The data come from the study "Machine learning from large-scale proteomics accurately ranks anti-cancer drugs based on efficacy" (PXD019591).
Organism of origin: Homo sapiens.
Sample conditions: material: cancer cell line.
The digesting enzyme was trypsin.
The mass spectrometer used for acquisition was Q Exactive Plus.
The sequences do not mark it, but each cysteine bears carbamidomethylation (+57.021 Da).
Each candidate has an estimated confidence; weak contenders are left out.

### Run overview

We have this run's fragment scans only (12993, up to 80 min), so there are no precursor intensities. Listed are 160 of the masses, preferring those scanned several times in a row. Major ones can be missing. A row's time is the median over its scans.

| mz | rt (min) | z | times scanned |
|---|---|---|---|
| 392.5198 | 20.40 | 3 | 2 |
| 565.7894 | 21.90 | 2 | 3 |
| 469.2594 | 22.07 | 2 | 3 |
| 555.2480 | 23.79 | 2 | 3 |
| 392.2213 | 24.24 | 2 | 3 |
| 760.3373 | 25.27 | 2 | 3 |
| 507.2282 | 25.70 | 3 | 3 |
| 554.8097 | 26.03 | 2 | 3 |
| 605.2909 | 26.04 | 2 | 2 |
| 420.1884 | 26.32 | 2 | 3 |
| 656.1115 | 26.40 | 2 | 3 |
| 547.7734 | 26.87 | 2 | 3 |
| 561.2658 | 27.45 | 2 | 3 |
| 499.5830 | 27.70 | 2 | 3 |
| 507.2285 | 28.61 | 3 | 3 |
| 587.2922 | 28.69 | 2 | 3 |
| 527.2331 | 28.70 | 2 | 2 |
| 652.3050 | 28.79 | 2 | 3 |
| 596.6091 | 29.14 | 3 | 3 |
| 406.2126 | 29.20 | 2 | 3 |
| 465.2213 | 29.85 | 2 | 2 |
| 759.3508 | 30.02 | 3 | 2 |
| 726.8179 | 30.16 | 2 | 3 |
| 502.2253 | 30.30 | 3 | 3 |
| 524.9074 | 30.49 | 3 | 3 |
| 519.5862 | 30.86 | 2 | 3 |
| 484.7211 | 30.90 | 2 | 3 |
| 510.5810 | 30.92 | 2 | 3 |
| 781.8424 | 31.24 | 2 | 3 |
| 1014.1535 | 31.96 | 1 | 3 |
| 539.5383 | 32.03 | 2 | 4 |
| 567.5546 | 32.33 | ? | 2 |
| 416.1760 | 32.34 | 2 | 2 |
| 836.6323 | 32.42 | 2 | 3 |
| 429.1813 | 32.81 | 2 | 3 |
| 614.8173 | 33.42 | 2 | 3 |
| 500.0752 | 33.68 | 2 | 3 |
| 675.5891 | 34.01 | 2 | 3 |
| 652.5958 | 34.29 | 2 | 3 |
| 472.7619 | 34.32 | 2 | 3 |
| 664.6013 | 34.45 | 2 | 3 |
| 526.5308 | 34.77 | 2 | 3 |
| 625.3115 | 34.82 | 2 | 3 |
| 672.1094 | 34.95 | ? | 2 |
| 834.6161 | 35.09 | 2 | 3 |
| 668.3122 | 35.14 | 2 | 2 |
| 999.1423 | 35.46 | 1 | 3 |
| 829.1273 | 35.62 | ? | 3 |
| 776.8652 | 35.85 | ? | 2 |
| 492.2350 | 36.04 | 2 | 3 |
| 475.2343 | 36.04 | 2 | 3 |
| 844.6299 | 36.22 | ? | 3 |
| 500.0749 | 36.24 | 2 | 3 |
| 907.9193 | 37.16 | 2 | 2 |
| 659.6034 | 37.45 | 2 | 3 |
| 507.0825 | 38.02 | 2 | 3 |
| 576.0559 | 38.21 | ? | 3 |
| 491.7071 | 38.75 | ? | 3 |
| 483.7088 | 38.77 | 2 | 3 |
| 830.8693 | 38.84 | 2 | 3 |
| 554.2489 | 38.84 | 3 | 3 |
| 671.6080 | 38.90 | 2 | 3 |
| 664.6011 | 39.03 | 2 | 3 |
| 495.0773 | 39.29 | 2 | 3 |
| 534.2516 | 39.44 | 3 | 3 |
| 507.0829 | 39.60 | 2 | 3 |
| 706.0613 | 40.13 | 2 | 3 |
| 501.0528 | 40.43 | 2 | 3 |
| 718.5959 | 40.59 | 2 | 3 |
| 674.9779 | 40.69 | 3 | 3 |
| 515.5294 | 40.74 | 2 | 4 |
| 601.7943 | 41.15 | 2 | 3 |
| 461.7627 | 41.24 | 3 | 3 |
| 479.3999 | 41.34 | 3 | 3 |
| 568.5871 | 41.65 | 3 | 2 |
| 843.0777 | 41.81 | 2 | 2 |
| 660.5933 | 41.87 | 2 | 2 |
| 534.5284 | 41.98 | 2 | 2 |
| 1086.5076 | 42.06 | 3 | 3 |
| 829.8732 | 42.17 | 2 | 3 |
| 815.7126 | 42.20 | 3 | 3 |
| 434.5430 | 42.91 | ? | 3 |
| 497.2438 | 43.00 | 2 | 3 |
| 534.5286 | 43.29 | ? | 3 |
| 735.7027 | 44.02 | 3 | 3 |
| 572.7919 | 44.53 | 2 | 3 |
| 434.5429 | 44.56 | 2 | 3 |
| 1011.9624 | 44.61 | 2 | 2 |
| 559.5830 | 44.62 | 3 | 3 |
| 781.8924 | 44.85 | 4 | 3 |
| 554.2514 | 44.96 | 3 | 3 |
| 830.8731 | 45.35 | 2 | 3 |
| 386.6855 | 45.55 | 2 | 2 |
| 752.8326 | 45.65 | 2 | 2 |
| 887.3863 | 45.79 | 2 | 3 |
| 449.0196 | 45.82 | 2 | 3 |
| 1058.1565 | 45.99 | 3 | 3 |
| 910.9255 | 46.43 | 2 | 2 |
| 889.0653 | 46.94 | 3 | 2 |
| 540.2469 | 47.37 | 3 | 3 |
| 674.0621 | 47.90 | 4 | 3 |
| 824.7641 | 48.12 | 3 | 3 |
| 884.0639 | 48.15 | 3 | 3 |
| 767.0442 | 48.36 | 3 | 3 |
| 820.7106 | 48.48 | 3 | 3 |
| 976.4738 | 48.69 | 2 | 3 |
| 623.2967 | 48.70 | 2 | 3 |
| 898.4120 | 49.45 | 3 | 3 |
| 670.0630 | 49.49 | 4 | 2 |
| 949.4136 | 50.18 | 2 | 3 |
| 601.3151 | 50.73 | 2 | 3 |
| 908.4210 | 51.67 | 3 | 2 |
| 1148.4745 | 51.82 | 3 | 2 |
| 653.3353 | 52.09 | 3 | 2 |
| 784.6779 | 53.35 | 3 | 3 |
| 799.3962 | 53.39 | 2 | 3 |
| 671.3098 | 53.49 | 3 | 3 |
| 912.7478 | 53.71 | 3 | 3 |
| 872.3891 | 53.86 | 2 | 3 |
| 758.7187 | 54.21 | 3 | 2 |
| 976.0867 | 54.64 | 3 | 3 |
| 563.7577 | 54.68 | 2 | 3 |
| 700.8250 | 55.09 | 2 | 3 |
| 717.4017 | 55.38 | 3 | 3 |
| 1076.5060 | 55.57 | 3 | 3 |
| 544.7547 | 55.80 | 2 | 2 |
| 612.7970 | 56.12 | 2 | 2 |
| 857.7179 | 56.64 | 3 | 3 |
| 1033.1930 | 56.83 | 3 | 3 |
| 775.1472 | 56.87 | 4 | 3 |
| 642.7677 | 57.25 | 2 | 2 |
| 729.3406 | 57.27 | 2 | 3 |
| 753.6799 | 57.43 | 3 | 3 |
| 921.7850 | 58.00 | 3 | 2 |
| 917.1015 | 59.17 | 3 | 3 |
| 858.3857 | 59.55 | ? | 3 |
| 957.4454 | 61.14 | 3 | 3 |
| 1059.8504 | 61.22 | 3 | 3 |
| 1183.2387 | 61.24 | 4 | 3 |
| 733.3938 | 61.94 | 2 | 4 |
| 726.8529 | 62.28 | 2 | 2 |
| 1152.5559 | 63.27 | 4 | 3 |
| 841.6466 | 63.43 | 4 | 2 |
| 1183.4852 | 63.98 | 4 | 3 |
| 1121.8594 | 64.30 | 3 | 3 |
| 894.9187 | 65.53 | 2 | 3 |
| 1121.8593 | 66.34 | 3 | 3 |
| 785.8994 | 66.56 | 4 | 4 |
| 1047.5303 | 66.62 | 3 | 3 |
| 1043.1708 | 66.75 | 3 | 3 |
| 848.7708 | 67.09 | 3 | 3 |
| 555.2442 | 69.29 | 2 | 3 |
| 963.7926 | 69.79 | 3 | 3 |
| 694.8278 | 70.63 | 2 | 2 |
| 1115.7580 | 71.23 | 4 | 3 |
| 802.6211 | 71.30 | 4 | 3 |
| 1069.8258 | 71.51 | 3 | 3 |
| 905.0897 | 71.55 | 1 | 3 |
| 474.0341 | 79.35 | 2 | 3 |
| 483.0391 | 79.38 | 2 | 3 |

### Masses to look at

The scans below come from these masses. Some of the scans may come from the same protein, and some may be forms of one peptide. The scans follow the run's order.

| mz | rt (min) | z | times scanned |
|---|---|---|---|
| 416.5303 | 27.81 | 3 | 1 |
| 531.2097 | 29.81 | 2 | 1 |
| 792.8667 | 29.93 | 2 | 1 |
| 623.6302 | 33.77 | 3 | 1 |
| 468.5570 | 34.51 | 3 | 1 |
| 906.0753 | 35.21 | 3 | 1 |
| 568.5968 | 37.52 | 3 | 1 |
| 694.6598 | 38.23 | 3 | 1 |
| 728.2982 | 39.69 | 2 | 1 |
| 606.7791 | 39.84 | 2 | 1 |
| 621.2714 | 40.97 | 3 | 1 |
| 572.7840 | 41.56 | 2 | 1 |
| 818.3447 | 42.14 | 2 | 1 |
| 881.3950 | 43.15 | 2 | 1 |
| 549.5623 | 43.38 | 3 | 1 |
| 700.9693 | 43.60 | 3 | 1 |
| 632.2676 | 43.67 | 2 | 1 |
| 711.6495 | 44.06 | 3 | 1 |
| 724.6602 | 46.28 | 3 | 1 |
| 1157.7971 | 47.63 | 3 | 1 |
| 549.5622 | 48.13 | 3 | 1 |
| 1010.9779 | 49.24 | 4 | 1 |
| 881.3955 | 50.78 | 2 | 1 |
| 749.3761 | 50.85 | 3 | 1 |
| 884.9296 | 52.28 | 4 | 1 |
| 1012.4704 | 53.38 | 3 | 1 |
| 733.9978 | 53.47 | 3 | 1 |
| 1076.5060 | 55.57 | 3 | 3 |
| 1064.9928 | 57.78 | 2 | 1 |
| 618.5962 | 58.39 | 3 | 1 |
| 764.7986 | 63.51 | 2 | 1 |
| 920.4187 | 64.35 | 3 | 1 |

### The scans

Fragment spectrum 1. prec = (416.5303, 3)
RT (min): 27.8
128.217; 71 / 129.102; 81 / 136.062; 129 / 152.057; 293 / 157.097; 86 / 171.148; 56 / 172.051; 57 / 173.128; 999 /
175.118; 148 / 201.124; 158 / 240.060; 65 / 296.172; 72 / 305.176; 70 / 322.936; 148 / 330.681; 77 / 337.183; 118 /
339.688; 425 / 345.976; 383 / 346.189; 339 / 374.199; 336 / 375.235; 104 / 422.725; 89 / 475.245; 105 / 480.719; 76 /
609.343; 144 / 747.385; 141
Marked peaks:
* 173.128 = a2
* 339.688 = y6-H3PO4 2+
* 201.124 = b2
* 175.118 = y1
* 609.343 = y5
* 475.245 = y9-H3PO4 2+
* 375.235 = y3
* 480.719 = y8 2+
* 296.172 = y5-H2O 2+
* 305.176 = y5 2+
Best match: SLSPSS[Phospho]PHTVR (prob. 90%); alternatively SLSPS[Phospho]SPHTVR (prob. 5%)
Protein: Mucin-5B (MUC5B, Q9HC84)

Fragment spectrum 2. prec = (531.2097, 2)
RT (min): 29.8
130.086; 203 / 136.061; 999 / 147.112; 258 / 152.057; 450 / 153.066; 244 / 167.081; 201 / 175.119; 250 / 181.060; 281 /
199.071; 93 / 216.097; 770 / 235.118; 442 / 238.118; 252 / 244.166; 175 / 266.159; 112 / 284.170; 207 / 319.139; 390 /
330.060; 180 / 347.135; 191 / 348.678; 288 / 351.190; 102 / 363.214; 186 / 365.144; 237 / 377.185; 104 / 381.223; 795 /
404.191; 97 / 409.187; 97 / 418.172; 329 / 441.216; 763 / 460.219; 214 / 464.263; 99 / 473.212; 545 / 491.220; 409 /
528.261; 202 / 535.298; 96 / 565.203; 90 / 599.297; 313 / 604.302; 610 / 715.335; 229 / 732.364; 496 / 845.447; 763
Marked peaks:
* 381.223 = y3
* 599.297 = y5
* 348.678 = y6 2+
* 181.060 = b2-H2O
* 147.112 = y1
* 365.144 = b4-H3PO4
* 284.170 = y2
* 130.086 = y1-NH3
* 528.261 = y4
* 363.214 = y3-H2O
* 266.159 = y2-H2O
* 464.263 = y4-CH4SO
* 535.298 = y5-CH4SO
* 199.071 = b2
Best match: [Gln->pyro-Glu]-QSS[Phospho]PAM[Oxidation]PHK (prob. 95%)
Protein: TRAF2 and NCK-interacting protein kinase (TNIK, Q9UKE5)

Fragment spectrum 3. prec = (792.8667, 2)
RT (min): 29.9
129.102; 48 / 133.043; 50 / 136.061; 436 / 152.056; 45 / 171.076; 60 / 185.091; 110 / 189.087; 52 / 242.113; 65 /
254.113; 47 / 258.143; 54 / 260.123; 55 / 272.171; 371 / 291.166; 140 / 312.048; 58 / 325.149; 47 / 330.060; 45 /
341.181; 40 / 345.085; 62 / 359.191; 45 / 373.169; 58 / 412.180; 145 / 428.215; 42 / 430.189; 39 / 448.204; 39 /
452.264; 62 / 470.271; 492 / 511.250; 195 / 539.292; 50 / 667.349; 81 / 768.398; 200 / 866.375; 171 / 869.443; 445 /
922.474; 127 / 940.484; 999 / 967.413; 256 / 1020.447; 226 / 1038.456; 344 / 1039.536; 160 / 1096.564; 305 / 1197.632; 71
Marked peaks:
* 940.484 = y9-H3PO4
* 470.271 = y4
* 869.443 = y8-H3PO4
* 272.171 = y2
* 1038.456 = y9
* 1096.564 = y11-H3PO4
* 967.413 = y8
* 1020.447 = y9-H2O
* 768.398 = y7-H3PO4
* 866.375 = y7
* 667.349 = y6-H3PO4
* 242.113 = int(TTG-H2O)
* 452.264 = y4-H2O
* 171.076 = b2-H2O
* 373.169 = b4-H2O
* 260.123 = int(TTG)
* 258.143 = int(TGV)
* 189.087 = b2
* 539.292 = y5-H3PO4
* 359.191 = int(TTGV)
* 430.189 = b5-H2O
* 448.204 = b5
Best match: TSTTGVATTQS[Phospho]PTPR (prob. 95%); alternatively TSTTGVATTQSPT[Phospho]PR (prob. 5%)
Protein: LIM domain only protein 7 (LMO7, Q8WWI1)

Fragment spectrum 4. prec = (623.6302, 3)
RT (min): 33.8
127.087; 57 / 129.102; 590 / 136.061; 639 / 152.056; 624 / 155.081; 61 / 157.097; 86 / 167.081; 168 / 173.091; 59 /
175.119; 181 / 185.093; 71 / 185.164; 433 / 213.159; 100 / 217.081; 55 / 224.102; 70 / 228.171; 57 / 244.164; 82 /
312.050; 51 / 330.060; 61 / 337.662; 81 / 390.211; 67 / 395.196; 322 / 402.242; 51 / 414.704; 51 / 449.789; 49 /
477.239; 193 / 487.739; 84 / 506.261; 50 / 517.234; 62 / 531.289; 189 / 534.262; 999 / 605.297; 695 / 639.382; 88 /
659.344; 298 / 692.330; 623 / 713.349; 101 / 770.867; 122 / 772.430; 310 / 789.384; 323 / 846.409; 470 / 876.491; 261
Marked peaks:
* 534.262 = y6
* 605.297 = y7
* 692.330 = y8
* 846.409 = y10
* 185.164 = a2
* 789.384 = y9
* 395.196 = y9 2+
* 477.239 = y5
* 175.119 = y1
* 167.081 = int(PS-H2O)
* 213.159 = b2
* 157.097 = int(PS-CO)
* 337.662 = y8-H2O 2+
* 185.093 = int(PS)
* 390.211 = y4
* 517.234 = y6-NH3
* 155.081 = int(GP)
* 127.087 = int(GP-CO)
* 414.704 = y10-H2O 2+
Best match: LVS[Phospho]SKEDLAGPSAGSGSAR (prob. 50%); alternatively LVSS[Phospho]KEDLAGPSAGSGSAR (prob. 45%)
Protein: Ras-specific guanine nucleotide-releasing factor RalGPS1 (RALGPS1, Q5JS13)

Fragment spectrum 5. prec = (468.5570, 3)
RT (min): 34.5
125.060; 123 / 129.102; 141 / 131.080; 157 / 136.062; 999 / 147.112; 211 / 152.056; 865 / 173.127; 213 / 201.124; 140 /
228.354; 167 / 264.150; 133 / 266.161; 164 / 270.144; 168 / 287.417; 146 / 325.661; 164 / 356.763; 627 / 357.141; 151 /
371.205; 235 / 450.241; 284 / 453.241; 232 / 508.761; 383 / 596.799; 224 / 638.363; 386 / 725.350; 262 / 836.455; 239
Marked peaks:
* 638.363 = y6
* 450.241 = y4-H2O
* 725.350 = b8-H3PO4
* 836.455 = y8
* 371.205 = y3
* 453.241 = y9-H3PO4 2+
* 596.799 = y12-H3PO4 2+
* 173.127 = a2
* 147.112 = y1
* 266.161 = y2-H2O
* 129.102 = y1-H2O
* 201.124 = b2
Best match: ISAES[Phospho]PTGLPSHK (prob. 98%)
Protein: Synaptotagmin-like protein 4 (SYTL4, Q96C24)

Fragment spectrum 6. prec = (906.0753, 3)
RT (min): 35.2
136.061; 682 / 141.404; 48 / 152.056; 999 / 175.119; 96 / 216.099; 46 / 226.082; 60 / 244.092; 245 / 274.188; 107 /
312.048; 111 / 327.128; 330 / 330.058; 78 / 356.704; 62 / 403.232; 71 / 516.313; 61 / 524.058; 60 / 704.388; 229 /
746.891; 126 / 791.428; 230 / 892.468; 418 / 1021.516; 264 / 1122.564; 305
Marked peaks:
* 892.468 = y8
* 327.128 = b3-H2O
* 1122.564 = y10
* 1021.516 = y9
* 244.092 = b2
* 791.428 = y7
* 704.388 = y6
* 274.188 = y2
* 175.119 = y1
* 403.232 = y3
* 516.313 = y4
* 226.082 = b2-H2O
* 216.099 = a2
Best match: NETVSSNSSNNTGNSTTETSSTLEVR (prob. 90%)
Protein: Spermatid perinuclear RNA-binding protein (STRBP, Q96SI9)

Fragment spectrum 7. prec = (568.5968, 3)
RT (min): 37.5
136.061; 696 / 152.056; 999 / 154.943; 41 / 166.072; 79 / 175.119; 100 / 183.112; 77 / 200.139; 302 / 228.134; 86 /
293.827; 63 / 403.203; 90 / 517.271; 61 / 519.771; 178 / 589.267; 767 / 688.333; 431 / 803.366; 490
Marked peaks:
* 589.267 = y5
* 803.366 = y7
* 688.333 = y6
* 200.139 = a2
* 175.119 = y1
* 403.203 = y3
* 228.134 = b2
Best match: NLGTNQCLDVGENNR (prob. 90%)
Protein: Polypeptide N-acetylgalactosaminyltransferase 6 (GALNT6, Q8NCL4)

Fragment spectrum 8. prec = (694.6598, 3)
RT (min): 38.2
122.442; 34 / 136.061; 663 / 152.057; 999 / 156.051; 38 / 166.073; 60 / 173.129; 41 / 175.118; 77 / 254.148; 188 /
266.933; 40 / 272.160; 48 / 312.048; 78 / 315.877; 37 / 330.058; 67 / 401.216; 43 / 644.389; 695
Marked peaks:
* 644.389 = y5
* 254.148 = b3-H2O
* 175.118 = y1
* 272.160 = b3
Best match: ASIANSDGPTAGSQT[Phospho]PPFKR (prob. 25%); alternatively ASIANSDGPTAGS[Phospho]QTPPFKR (prob. 10%); alternatively ASIANS[Phospho]DGPTAGSQTPPFKR (prob. 10%); alternatively ASIANSDGPT[Phospho]AGSQTPPFKR (prob. 5%); alternatively another sequence or form (prob. 50%)
Protein: Phosphatase and actin regulator 2 (PHACTR2, O75167), if the peptide is right

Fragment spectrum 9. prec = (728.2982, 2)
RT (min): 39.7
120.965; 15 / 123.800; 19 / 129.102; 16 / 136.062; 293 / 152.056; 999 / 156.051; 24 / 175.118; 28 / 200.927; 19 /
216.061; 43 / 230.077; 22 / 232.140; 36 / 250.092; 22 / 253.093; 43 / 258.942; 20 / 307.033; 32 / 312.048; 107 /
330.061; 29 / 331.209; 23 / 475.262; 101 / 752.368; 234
Marked peaks:
* 232.140 = y2
* 175.118 = y1
Best match: KS[Phospho]PAFMPFS[Phospho]AGR (prob. 35%); alternatively another sequence or form (prob. 65%)
Protein: Cytochrome P450 2F1 (CYP2F1, P24903), if the peptide is right

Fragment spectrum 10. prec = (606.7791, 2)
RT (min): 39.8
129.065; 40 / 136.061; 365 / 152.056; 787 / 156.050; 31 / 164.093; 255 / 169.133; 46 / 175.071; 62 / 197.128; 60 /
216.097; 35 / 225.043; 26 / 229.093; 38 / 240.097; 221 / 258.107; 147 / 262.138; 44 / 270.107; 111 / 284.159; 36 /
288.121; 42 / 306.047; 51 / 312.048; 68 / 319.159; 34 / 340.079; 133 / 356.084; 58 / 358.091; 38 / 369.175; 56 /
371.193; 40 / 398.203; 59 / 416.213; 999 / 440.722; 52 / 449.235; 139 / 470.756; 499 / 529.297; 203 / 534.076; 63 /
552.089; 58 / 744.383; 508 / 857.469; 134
Marked peaks:
* 416.213 = y4
* 744.383 = y7
* 470.756 = y9-H3PO4 2+
* 529.297 = y5
* 258.107 = b3-H3PO4
* 857.469 = y8
* 270.107 = int(PGD)
* 175.071 = b2
* 398.203 = y4-H2O
* 356.084 = b3
* 262.138 = y2
* 371.193 = b4-H3PO4
* 216.097 = int(SQ)
* 319.159 = y3
Best match: SST[Phospho]LSQLPGDK (prob. 80%); alternatively S[Phospho]STLSQLPGDK (prob. 10%); alternatively SS[Phospho]TLSQLPGDK (prob. 5%)
Protein: C-Jun-amino-terminal kinase-interacting protein 4 (SPAG9, O60271)

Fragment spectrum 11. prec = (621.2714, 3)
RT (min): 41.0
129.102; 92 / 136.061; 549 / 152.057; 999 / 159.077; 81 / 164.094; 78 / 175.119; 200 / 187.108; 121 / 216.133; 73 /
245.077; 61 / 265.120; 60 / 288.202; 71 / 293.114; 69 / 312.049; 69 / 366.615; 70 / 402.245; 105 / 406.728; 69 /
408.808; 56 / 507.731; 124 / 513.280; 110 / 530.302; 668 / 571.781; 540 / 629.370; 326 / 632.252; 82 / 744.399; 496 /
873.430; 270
Marked peaks:
* 530.302 = y4
* 744.399 = y6
* 629.370 = y5
* 873.430 = y7
* 175.119 = y1
* 187.108 = int(VS)
* 513.280 = y4-NH3
* 402.245 = y3
* 159.077 = int(SA)
* 216.133 = b2
* 288.202 = y2
* 366.615 = b6 2+
* 245.077 = int(ED)
Best match: SKS[Phospho]M[Oxidation]SDVSAEDVQNLR (prob. 35%); alternatively SKSM[Oxidation]S[Phospho]DVSAEDVQNLR (prob. 35%); alternatively SKSM[Oxidation]SDVS[Phospho]AEDVQNLR (prob. 25%); alternatively S[Phospho]KSM[Oxidation]SDVSAEDVQNLR (prob. 5%)
Protein: LIM domain only protein 7 (LMO7, Q8WWI1)

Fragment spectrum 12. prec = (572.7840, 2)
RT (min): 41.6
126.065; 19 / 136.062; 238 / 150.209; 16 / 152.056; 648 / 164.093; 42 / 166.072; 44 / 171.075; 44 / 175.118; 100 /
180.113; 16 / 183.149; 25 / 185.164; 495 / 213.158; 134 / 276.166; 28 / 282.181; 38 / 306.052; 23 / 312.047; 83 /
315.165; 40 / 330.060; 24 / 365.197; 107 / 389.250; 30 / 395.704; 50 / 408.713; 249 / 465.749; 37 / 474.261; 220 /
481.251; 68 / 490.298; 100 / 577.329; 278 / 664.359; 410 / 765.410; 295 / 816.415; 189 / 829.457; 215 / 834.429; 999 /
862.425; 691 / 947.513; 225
Marked peaks:
* 834.429 = y8-H3PO4
* 185.164 = a2
* 664.359 = y6
* 765.410 = y7
* 577.329 = y5
* 947.513 = y9-H3PO4
* 474.261 = y9-H3PO4 2+
* 213.158 = b2
* 175.118 = y1
* 490.298 = y4
* 282.181 = b3-H3PO4
* 389.250 = y3
* 276.166 = y2
Best match: VLS[Phospho]TSSTLTR (prob. 99%)
Protein: Integrin beta-4 (ITGB4, P16144)

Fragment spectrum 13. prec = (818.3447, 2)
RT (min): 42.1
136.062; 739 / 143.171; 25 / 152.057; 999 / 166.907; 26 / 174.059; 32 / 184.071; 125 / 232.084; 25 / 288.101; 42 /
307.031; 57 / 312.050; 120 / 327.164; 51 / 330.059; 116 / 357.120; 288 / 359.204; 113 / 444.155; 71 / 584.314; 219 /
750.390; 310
Marked peaks:
* 750.390 = y7-H3PO4
* 357.120 = b3-H2O
* 584.314 = y5
* 359.204 = y3
* 444.155 = b4-H2O
* 327.164 = int(PAGT)
* 288.101 = b2
* 174.059 = b1
Best match: [Acetyl]-MNSSPAGTPS[Phospho]PQPSR (prob. 80%); alternatively another sequence or form (prob. 20%)
Protein: Serine/threonine-protein kinase Sgk2 (SGK2, Q9HBY8), if the peptide is right

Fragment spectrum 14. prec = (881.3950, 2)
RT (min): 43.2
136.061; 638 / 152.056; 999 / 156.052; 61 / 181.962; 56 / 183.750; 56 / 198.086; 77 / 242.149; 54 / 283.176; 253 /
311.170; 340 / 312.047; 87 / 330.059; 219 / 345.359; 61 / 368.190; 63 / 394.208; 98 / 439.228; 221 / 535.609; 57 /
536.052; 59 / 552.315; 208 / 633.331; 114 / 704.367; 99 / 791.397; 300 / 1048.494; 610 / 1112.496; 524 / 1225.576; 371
Marked peaks:
* 1048.494 = y11-CH4SO
* 1112.496 = y11
* 1225.576 = y12
* 311.170 = b4-H3PO4
* 791.397 = y8
* 439.228 = b5-H3PO4
* 552.315 = b6-H3PO4
* 633.331 = y6
* 704.367 = y7
* 198.086 = b3-H3PO4
* 242.149 = int(LQ)
Best match: AGS[Phospho]LQLSSM[Oxidation]SAGNSSLR (prob. 90%)
Protein: Cordon-bleu protein-like 1 (COBLL1, Q53SF7)

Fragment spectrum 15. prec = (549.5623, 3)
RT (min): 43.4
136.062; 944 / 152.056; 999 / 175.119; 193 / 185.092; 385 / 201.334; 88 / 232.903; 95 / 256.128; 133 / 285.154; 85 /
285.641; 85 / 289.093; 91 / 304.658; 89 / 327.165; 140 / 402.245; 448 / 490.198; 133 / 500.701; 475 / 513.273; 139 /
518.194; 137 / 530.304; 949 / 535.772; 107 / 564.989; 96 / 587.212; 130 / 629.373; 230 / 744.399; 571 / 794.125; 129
Marked peaks:
* 530.304 = y4
* 744.399 = y6
* 402.245 = y3
* 629.373 = y5
* 175.119 = y1
* 513.273 = y4-NH3
* 518.194 = b5-H3PO4
Best match: S[Phospho]M[Oxidation]SDVSAEDVQNLR (prob. 65%); alternatively SM[Oxidation]S[Phospho]DVSAEDVQNLR (prob. 15%); alternatively SM[Oxidation]SDVS[Phospho]AEDVQNLR (prob. 10%)
Protein: LIM domain only protein 7 (LMO7, Q8WWI1)

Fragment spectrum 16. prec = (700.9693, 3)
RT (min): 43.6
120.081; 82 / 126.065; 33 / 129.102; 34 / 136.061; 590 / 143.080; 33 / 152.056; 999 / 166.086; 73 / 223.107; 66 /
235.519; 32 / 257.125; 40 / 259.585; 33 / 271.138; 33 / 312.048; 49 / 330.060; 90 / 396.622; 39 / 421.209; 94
Marked peaks:
* 421.209 = y4
* 120.081 = imm F
* 166.086 = y1
* 223.107 = y2
* 271.138 = b3
* 143.080 = b2
Best match: AAQQAASSSGQGQQAQT[Phospho]PTGF (prob. 50%); alternatively AAQQAASS[Phospho]SGQGQQAQTPTGF (prob. 10%); alternatively AAQQAAS[Phospho]SSGQGQQAQTPTGF (prob. 10%); alternatively AAQQAASSS[Phospho]GQGQQAQTPTGF (prob. 10%)
Protein: Isoform 3 of Casein kinase I isoform alpha (CSNK1A1, P48729-3)

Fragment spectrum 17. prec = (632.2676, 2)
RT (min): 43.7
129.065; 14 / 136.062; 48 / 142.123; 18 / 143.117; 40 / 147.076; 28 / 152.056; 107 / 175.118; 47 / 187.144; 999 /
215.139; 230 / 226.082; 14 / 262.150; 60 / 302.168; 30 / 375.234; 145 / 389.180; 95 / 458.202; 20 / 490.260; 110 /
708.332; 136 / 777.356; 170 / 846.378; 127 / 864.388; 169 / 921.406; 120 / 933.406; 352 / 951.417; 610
Marked peaks:
* 187.144 = a2
* 951.417 = y9-H3PO4
* 215.139 = b2
* 777.356 = y7-H3PO4
* 864.388 = y8-H3PO4
* 375.234 = y3
* 708.332 = y6
* 490.260 = y4
* 389.180 = y7-H3PO4 2+
* 262.150 = y2
* 175.118 = y1
* 302.168 = b3
Best match: TLSSS[Phospho]SMDLSR (prob. 95%)
Protein: Kinesin light chain 2 (KLC2, Q9H0B6)

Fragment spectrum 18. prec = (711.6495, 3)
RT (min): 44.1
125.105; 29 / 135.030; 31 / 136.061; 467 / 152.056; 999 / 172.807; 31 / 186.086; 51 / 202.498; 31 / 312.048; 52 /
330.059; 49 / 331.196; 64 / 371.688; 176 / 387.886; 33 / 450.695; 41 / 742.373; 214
Marked peaks:
* 742.373 = y8
* 371.688 = y8 2+
* 331.196 = y3
* 186.086 = b2
Best match: ANLACS[Phospho]PLGGGEPSPGAGEPSK (prob. 30%); alternatively ANLACSPLGGGEPS[Phospho]PGAGEPSK (prob. 25%); alternatively another sequence or form (prob. 45%)
Protein: Proline-rich protein 12 (PRR12, Q9ULL5), if the peptide is right

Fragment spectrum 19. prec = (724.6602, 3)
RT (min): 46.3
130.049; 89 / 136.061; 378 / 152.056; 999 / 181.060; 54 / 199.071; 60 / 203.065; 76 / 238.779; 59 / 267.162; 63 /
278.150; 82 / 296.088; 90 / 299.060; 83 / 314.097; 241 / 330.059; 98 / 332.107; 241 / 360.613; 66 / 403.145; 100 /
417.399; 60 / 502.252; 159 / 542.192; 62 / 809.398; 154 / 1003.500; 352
Marked peaks:
* 1003.500 = y9
* 314.097 = b3-H2O
* 332.107 = b3
* 502.252 = y9 2+
* 809.398 = y7
* 403.145 = b4
* 130.049 = b1
* 199.071 = b2-H2O
Best match: [Acetyl]-SSDASQGVITT[Phospho]PPPPSM[Oxidation]PHK (prob. 60%); alternatively [Acetyl]-SSDASQGVIT[Phospho]TPPPPSM[Oxidation]PHK (prob. 20%); alternatively [Acetyl]-SSDAS[Phospho]QGVITTPPPPSM[Oxidation]PHK (prob. 10%)
Protein: Gamma-adducin (ADD3, Q9UEY8)

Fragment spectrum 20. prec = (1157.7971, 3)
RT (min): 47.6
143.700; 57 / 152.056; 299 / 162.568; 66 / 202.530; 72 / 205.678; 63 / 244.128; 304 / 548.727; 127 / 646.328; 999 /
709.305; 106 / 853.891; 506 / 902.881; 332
Marked peaks:
* 646.328 = y6
* 853.891 = y18-H3PO4 2+
* 902.881 = y18 2+
* 244.128 = y2
* 548.727 = y10 2+
Best match: LEEGVAS[Phospho]DEEAEEAQPGSGPSPEPEGS[Phospho]PPAHPQ (prob. 55%); alternatively another sequence or form (prob. 45%)
Protein: Myosin-14 (MYH14, Q7Z406), if the peptide is right

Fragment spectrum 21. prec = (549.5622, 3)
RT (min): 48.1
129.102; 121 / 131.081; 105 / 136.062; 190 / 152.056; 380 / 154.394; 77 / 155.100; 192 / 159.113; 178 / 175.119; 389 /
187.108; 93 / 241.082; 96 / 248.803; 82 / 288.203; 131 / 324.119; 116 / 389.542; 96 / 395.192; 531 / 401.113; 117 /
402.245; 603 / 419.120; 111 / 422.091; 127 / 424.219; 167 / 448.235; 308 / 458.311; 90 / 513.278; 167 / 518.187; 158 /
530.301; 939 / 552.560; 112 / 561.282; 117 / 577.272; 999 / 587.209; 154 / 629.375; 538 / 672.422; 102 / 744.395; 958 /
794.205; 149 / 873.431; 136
Marked peaks:
* 744.395 = y6
* 530.301 = y4
* 402.245 = y3
* 629.375 = y5
* 175.119 = y1
* 159.113 = int(VS-CO)
* 513.278 = y4-NH3
* 518.187 = b5-H3PO4
* 873.431 = y7
* 288.203 = y2
* 419.120 = b4-H3PO4
* 187.108 = int(VS)
Best match: S[Phospho]M[Oxidation]SDVSAEDVQNLR (prob. 75%); alternatively SM[Oxidation]S[Phospho]DVSAEDVQNLR (prob. 20%); alternatively SM[Oxidation]SDVS[Phospho]AEDVQNLR (prob. 5%)
Protein: LIM domain only protein 7 (LMO7, Q8WWI1)

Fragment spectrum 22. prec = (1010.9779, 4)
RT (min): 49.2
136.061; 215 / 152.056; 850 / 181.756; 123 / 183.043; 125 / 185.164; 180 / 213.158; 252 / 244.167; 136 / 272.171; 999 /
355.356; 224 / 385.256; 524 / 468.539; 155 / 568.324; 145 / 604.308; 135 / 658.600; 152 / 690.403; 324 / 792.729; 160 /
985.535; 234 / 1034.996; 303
Marked peaks:
* 272.171 = y2
* 385.256 = y3
* 690.403 = y6
* 213.158 = b2
* 185.164 = a2
Best match: IVVGSSVAPGNTAPSPSSPTS[Phospho]PTSDATTSLEM[Oxidation]NNPHAIPR (prob. 10%); alternatively IVVGSSVAPGNTAPSPSS[Phospho]PTSPTSDATTSLEM[Oxidation]NNPHAIPR (prob. 10%); alternatively IVVGSSVAPGNTAPS[Phospho]PSSPTSPTSDATTSLEM[Oxidation]NNPHAIPR (prob. 10%); alternatively another sequence or form (prob. 70%)
Protein: Protein numb homolog (NUMB, P49757), if the peptide is right

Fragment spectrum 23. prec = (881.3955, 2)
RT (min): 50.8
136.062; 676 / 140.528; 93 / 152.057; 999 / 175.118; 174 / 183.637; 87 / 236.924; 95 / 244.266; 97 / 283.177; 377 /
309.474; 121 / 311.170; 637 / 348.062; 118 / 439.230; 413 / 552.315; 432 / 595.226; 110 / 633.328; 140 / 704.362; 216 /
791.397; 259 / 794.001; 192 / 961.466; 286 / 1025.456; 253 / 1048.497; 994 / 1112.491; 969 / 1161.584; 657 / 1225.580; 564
The same precursor as scan 14, but 8 min later. Shared peaks include scan 14's y6, y7, y8, y11 and y12.
Marked peaks:
* 1048.497 = y11-CH4SO
* 1112.491 = y11
* 1161.584 = y12-CH4SO
* 311.170 = b4-H3PO4
* 1225.580 = y12
* 552.315 = b6-H3PO4
* 439.230 = b5-H3PO4
* 961.466 = y10-CH4SO
* 791.397 = y8
* 1025.456 = y10
* 704.362 = y7
* 175.118 = y1
* 633.328 = y6
Best match: AGS[Phospho]LQLSSM[Oxidation]SAGNSSLR (prob. 99%)
Protein: Cordon-bleu protein-like 1 (COBLL1, Q53SF7)

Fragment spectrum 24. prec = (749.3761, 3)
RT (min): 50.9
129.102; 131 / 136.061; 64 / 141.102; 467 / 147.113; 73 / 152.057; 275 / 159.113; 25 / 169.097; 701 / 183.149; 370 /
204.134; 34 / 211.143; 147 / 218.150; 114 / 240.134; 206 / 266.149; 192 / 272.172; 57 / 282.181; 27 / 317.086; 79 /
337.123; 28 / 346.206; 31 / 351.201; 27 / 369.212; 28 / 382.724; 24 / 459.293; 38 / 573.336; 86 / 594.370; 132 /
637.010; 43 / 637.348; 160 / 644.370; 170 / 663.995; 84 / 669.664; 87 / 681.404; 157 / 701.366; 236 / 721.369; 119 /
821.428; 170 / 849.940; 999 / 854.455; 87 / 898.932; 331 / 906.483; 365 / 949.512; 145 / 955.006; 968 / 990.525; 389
Marked peaks:
* 849.940 = y17-H3PO4 2+
* 955.006 = y19-H3PO4 2+
* 169.097 = b2
* 141.102 = a2
* 990.525 = y20-H3PO4 2+
* 183.149 = int(PL-CO)
* 906.483 = y18-H3PO4 2+
* 898.932 = y17 2+
* 240.134 = b3
* 266.149 = int(PAP)
* 644.370 = y6
* 821.428 = y16-H3PO4 2+
* 211.143 = int(PL)
* 129.102 = y1-H2O
* 721.369 = y14-H3PO4 2+
* 218.150 = y2
* 669.664 = y19 3+
* 147.113 = y1
* 459.293 = y4
* 346.206 = y3
* 369.212 = int(PLGT)
* 282.181 = int(APL)
Best match: APAPLGTVADSLRAS[Phospho]DGQLQAK (prob. 45%); alternatively APAPLGT[Phospho]VADSLRASDGQLQAK (prob. 25%); alternatively APAPLGTVADS[Phospho]LRASDGQLQAK (prob. 25%)
Protein: SH2 domain-containing protein 3A (SH2D3A, Q9BRG2)

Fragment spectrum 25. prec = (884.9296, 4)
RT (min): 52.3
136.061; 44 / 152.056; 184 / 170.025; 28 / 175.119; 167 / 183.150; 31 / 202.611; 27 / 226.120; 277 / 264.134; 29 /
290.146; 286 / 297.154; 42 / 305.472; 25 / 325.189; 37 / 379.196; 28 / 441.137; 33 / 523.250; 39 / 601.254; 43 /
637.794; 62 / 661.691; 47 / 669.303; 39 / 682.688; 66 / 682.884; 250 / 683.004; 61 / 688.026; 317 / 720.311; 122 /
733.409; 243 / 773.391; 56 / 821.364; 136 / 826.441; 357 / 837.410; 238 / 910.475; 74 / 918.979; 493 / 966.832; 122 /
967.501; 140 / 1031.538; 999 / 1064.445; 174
Marked peaks:
* 1031.538 = y19 2+
* 918.979 = y17 2+
* 826.441 = y15 2+
* 688.026 = y19 3+
* 290.146 = y2
* 226.120 = int(PQ)
* 682.884 = y12 2+
* 733.409 = y13 2+
* 175.119 = y1
* 966.832 = y28 3+
* 910.475 = y17-NH3 2+
* 297.154 = int(PQA)
* 325.189 = int(PQV)
* 441.137 = b4
* 379.196 = y6 2+
Best match: TAST[Phospho]PTPPQTGGGLEPQANGETPQVAVIVRPDDR (prob. 45%); alternatively TAS[Phospho]TPTPPQTGGGLEPQANGETPQVAVIVRPDDR (prob. 25%); alternatively T[Phospho]ASTPTPPQTGGGLEPQANGETPQVAVIVRPDDR (prob. 10%); alternatively another sequence or form (prob. 20%)
Protein: Eukaryotic translation initiation factor 4 gamma 1 (EIF4G1, Q04637)

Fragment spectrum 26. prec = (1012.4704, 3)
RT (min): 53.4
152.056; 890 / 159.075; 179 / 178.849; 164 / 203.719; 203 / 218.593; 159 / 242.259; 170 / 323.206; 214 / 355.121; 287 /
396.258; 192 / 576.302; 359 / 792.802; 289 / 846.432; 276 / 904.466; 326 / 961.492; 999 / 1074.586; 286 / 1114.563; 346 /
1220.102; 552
Marked peaks:
* 961.492 = y9
* 1220.102 = y24 2+
* 576.302 = y5
* 1114.563 = y21 2+
* 904.466 = y8
* 1074.586 = y10
* 323.206 = int(PPK)
* 159.075 = b2
Best match: TGSSS[Phospho]PPGGPPKPGSQLDSM[Oxidation]LGSLQSDLNK (prob. 35%); alternatively TGSS[Phospho]SPPGGPPKPGSQLDSM[Oxidation]LGSLQSDLNK (prob. 10%); alternatively TGS[Phospho]SSPPGGPPKPGSQLDSM[Oxidation]LGSLQSDLNK (prob. 10%); alternatively another sequence or form (prob. 45%)
Protein: Paxillin (PXN, P49023), if the peptide is right

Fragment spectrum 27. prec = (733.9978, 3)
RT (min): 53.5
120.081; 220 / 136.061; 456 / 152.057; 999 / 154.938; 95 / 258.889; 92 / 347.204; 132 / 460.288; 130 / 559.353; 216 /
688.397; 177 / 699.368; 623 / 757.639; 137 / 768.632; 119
Marked peaks:
* 559.353 = y5
* 688.397 = y6
* 347.204 = y3
* 460.288 = y4
Best match: S[Phospho]QATSPGQTN[Deamidated]GDSSLEVLATR (prob. 55%); alternatively another sequence or form (prob. 45%)
Protein: PDZ and LIM domain protein 2 (PDLIM2, Q96JY6), if the peptide is right

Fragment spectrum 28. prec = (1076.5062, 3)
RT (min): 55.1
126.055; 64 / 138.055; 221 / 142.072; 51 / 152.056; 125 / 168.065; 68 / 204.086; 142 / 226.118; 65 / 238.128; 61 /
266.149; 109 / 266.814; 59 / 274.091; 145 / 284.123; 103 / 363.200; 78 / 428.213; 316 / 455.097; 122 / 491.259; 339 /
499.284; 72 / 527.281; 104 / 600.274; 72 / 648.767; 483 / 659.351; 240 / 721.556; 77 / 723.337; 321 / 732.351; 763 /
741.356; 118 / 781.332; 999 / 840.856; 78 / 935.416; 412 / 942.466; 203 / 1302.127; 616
Marked peaks:
* 781.332 = y14 2+
* 732.351 = y14-H3PO4 2+
* 1302.127 = y26-H3PO4 2+
* 648.767 = y11 2+
* 935.416 = y8
* 491.259 = int(PPPAQ)
* 723.337 = y6
* 428.213 = b5
* 266.149 = int(PPA)
* 527.281 = b6
* 284.123 = int(PGE)
* 363.200 = int(PPPA)
* 499.284 = a6
* 226.118 = int(QP)
Best match: EAAVGVPPPAQPAPGEPTPPAPPS[Phospho]PDWTSSSR (prob. 60%); alternatively another sequence or form (prob. 40%)
Protein: Proline-rich protein 15 (PRR15, Q8IV56), if the peptide is right

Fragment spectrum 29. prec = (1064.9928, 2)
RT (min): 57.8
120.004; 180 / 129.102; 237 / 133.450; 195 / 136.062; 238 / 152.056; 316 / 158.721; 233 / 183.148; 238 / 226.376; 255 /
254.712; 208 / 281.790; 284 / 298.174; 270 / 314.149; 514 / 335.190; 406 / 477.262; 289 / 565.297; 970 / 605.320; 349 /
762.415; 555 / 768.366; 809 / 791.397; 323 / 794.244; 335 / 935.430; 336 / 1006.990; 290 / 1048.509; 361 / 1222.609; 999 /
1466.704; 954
Marked peaks:
* 565.297 = b6-H3PO4
* 1466.704 = y14
* 768.366 = y15-H3PO4 2+
* 335.190 = y3
* 1048.509 = y10
* 605.320 = y6
* 935.430 = y9
* 477.262 = y5
* 298.174 = b3
* 183.148 = a2
* 129.102 = y1-H2O
Best match: LPSPTS[Phospho]PFSSLSQDQAATSK (prob. 85%); alternatively another sequence or form (prob. 15%)
Protein: LIM domain only protein 7 (LMO7, Q8WWI1)

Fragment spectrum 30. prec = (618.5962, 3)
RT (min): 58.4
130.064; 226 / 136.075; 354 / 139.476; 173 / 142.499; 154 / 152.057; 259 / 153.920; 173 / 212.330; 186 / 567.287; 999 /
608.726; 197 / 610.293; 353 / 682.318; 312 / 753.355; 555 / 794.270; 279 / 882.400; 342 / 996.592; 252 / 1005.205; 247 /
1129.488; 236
Marked peaks:
* 567.287 = y5
* 753.355 = y7
* 136.075 = imm Y
* 610.293 = b6-H3PO4
* 882.400 = y8
* 682.318 = y6
* 1129.488 = y10-NH3
Best match: S[Phospho]WASPVYTEADGTFSR (prob. 45%); alternatively SWAS[Phospho]PVYTEADGTFSR (prob. 40%); alternatively another sequence or form (prob. 15%)
Protein: a variant or close relative of LIM domain only protein 7 (LMO7, Q8WWI1)

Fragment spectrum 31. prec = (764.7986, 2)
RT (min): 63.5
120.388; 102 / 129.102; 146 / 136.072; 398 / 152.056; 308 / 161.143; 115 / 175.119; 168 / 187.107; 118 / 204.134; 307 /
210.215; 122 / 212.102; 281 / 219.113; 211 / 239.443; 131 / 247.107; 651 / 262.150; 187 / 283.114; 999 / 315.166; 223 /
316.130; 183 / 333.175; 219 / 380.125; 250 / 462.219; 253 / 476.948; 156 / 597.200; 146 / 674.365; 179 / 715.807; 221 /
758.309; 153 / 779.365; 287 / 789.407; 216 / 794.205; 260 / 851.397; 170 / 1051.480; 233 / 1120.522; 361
Marked peaks:
* 283.114 = a2
* 247.107 = b2-CH4SO
* 1120.522 = y10-H3PO4
* 204.134 = y2
* 462.219 = y4
* 380.125 = b3-H3PO4
* 1051.480 = y9
* 315.166 = y3-H2O
* 715.807 = precursor-H3PO4 2+
* 333.175 = y3
* 789.407 = y7
* 674.365 = y6
* 129.102 = y1-H2O
* 187.107 = y2-NH3
Best match: M[Oxidation]YS[Phospho]FDDVLEEGK (prob. 99%)
Protein: LIM domain only protein 7 (LMO7, Q8WWI1)

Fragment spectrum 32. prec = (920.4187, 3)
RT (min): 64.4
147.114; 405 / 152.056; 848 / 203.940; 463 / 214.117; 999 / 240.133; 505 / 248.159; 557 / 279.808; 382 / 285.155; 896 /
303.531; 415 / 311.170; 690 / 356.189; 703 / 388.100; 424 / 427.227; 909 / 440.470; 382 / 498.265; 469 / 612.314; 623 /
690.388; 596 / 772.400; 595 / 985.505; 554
Marked peaks:
* 214.117 = b3
* 427.227 = b6
* 285.155 = b4
* 356.189 = b5
* 690.388 = y6
* 248.159 = y2
* 985.505 = b12
* 240.133 = int(AAP)
* 498.265 = b7
* 147.114 = y1
Best match: AAAAAAAATMALAAPSS[Phospho]PTPES[Phospho]PTMLTK (prob. 25%); alternatively AAAAAAAATMALAAPSSPT[Phospho]PES[Phospho]PTMLTK (prob. 20%); alternatively AAAAAAAATMALAAPSS[Phospho]PT[Phospho]PESPTMLTK (prob. 10%); alternatively AAAAAAAATMALAAPS[Phospho]SPTPES[Phospho]PTMLTK (prob. 10%); alternatively another sequence or form (prob. 35%)
Protein: Inner centromere protein (INCENP, Q9NQS7), if the peptide is right

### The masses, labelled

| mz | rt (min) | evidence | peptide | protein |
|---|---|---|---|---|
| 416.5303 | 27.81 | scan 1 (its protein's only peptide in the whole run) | SLSPSS[Phospho]PHTVR (site uncertain) | MUC5B (rests on one peptide) |
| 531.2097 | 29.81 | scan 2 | [Gln->pyro-Glu]-QSS[Phospho]PAM[Oxidation]PHK | TNIK |
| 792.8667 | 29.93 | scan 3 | TSTTGVATTQS[Phospho]PTPR (site uncertain) | LMO7 |
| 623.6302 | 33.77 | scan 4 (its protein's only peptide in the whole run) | LVS[Phospho]SKEDLAGPSAGSGSAR (site uncertain) | RALGPS1 (rests on one peptide) |
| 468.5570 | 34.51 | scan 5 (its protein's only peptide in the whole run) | ISAES[Phospho]PTGLPSHK | SYTL4 (rests on one peptide) |
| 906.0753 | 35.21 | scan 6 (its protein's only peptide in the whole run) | NETVSSNSSNNTGNSTTETSSTLEVR | STRBP (rests on one peptide) |
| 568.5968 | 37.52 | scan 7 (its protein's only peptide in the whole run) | NLGTNQCLDVGENNR | GALNT6 (rests on one peptide) |
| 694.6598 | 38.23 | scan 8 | ASIANSDGPTAGSQT[Phospho]PPFKR (only a guess) | PHACTR2, if the peptide is right |
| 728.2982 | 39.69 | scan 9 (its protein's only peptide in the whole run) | KS[Phospho]PAFMPFS[Phospho]AGR (only a guess) | CYP2F1, if the peptide is right (rests on one peptide) |
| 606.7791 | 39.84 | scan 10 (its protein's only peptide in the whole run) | SST[Phospho]LSQLPGDK (site uncertain) | SPAG9 (rests on one peptide) |
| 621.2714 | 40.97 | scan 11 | SKS[Phospho]M[Oxidation]SDVSAEDVQNLR (site uncertain) | LMO7 |
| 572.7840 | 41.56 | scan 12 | VLS[Phospho]TSSTLTR | ITGB4 |
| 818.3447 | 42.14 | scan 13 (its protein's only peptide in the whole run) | [Acetyl]-MNSSPAGTPS[Phospho]PQPSR (uncertain) | SGK2, if the peptide is right (rests on one peptide) |
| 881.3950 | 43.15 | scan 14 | AGS[Phospho]LQLSSM[Oxidation]SAGNSSLR | COBLL1 |
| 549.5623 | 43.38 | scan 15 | S[Phospho]M[Oxidation]SDVSAEDVQNLR (site uncertain) | LMO7 |
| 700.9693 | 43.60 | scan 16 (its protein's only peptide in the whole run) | AAQQAASSSGQGQQAQT[Phospho]PTGF (site uncertain) | CSNK1A1 (rests on one peptide) |
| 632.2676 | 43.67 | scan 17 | TLSSS[Phospho]SMDLSR | KLC2 |
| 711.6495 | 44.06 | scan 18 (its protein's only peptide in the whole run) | ANLACS[Phospho]PLGGGEPSPGAGEPSK (only a guess) | PRR12, if the peptide is right (rests on one peptide) |
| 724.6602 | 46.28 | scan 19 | [Acetyl]-SSDASQGVITT[Phospho]PPPPSM[Oxidation]PHK (site uncertain) | ADD3 |
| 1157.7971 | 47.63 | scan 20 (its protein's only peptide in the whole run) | LEEGVAS[Phospho]DEEAEEAQPGSGPSPEPEGS[Phospho]PPAHPQ (uncertain) | MYH14, if the peptide is right (rests on one peptide) |
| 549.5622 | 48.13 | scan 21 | S[Phospho]M[Oxidation]SDVSAEDVQNLR (site uncertain) | LMO7 |
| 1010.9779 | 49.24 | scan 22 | IVVGSSVAPGNTAPSPSSPTS[Phospho]PTSDATTSLEM[Oxidation]NNPHAIPR (only a guess) | NUMB, if the peptide is right |
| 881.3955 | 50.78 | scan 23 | AGS[Phospho]LQLSSM[Oxidation]SAGNSSLR | COBLL1 |
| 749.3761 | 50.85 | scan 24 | APAPLGTVADSLRAS[Phospho]DGQLQAK (site uncertain) | SH2D3A |
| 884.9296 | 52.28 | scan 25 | TAST[Phospho]PTPPQTGGGLEPQANGETPQVAVIVRPDDR (site uncertain) | EIF4G1 |
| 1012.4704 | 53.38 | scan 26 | TGSSS[Phospho]PPGGPPKPGSQLDSM[Oxidation]LGSLQSDLNK (only a guess) | PXN, if the peptide is right |
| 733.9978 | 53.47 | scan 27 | S[Phospho]QATSPGQTN[Deamidated]GDSSLEVLATR (uncertain) | PDLIM2, if the peptide is right |
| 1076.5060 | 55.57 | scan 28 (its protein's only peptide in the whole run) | EAAVGVPPPAQPAPGEPTPPAPPS[Phospho]PDWTSSSR (uncertain) | PRR15, if the peptide is right (rests on one peptide) |
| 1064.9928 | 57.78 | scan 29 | LPSPTS[Phospho]PFSSLSQDQAATSK | LMO7 |
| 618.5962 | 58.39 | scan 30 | S[Phospho]WASPVYTEADGTFSR (site uncertain) | a variant or close relative of LMO7 |
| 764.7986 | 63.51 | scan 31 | M[Oxidation]YS[Phospho]FDDVLEEGK | LMO7 |
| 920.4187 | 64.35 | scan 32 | AAAAAAAATMALAAPSS[Phospho]PTPES[Phospho]PTMLTK (only a guess) | INCENP, if the peptide is right |

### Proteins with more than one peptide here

- Scans 3, 11, 15, 21, 29, 30 and 31: 6 peptides of LIM domain only protein 7 (LMO7, Q8WWI1) or of its close relatives.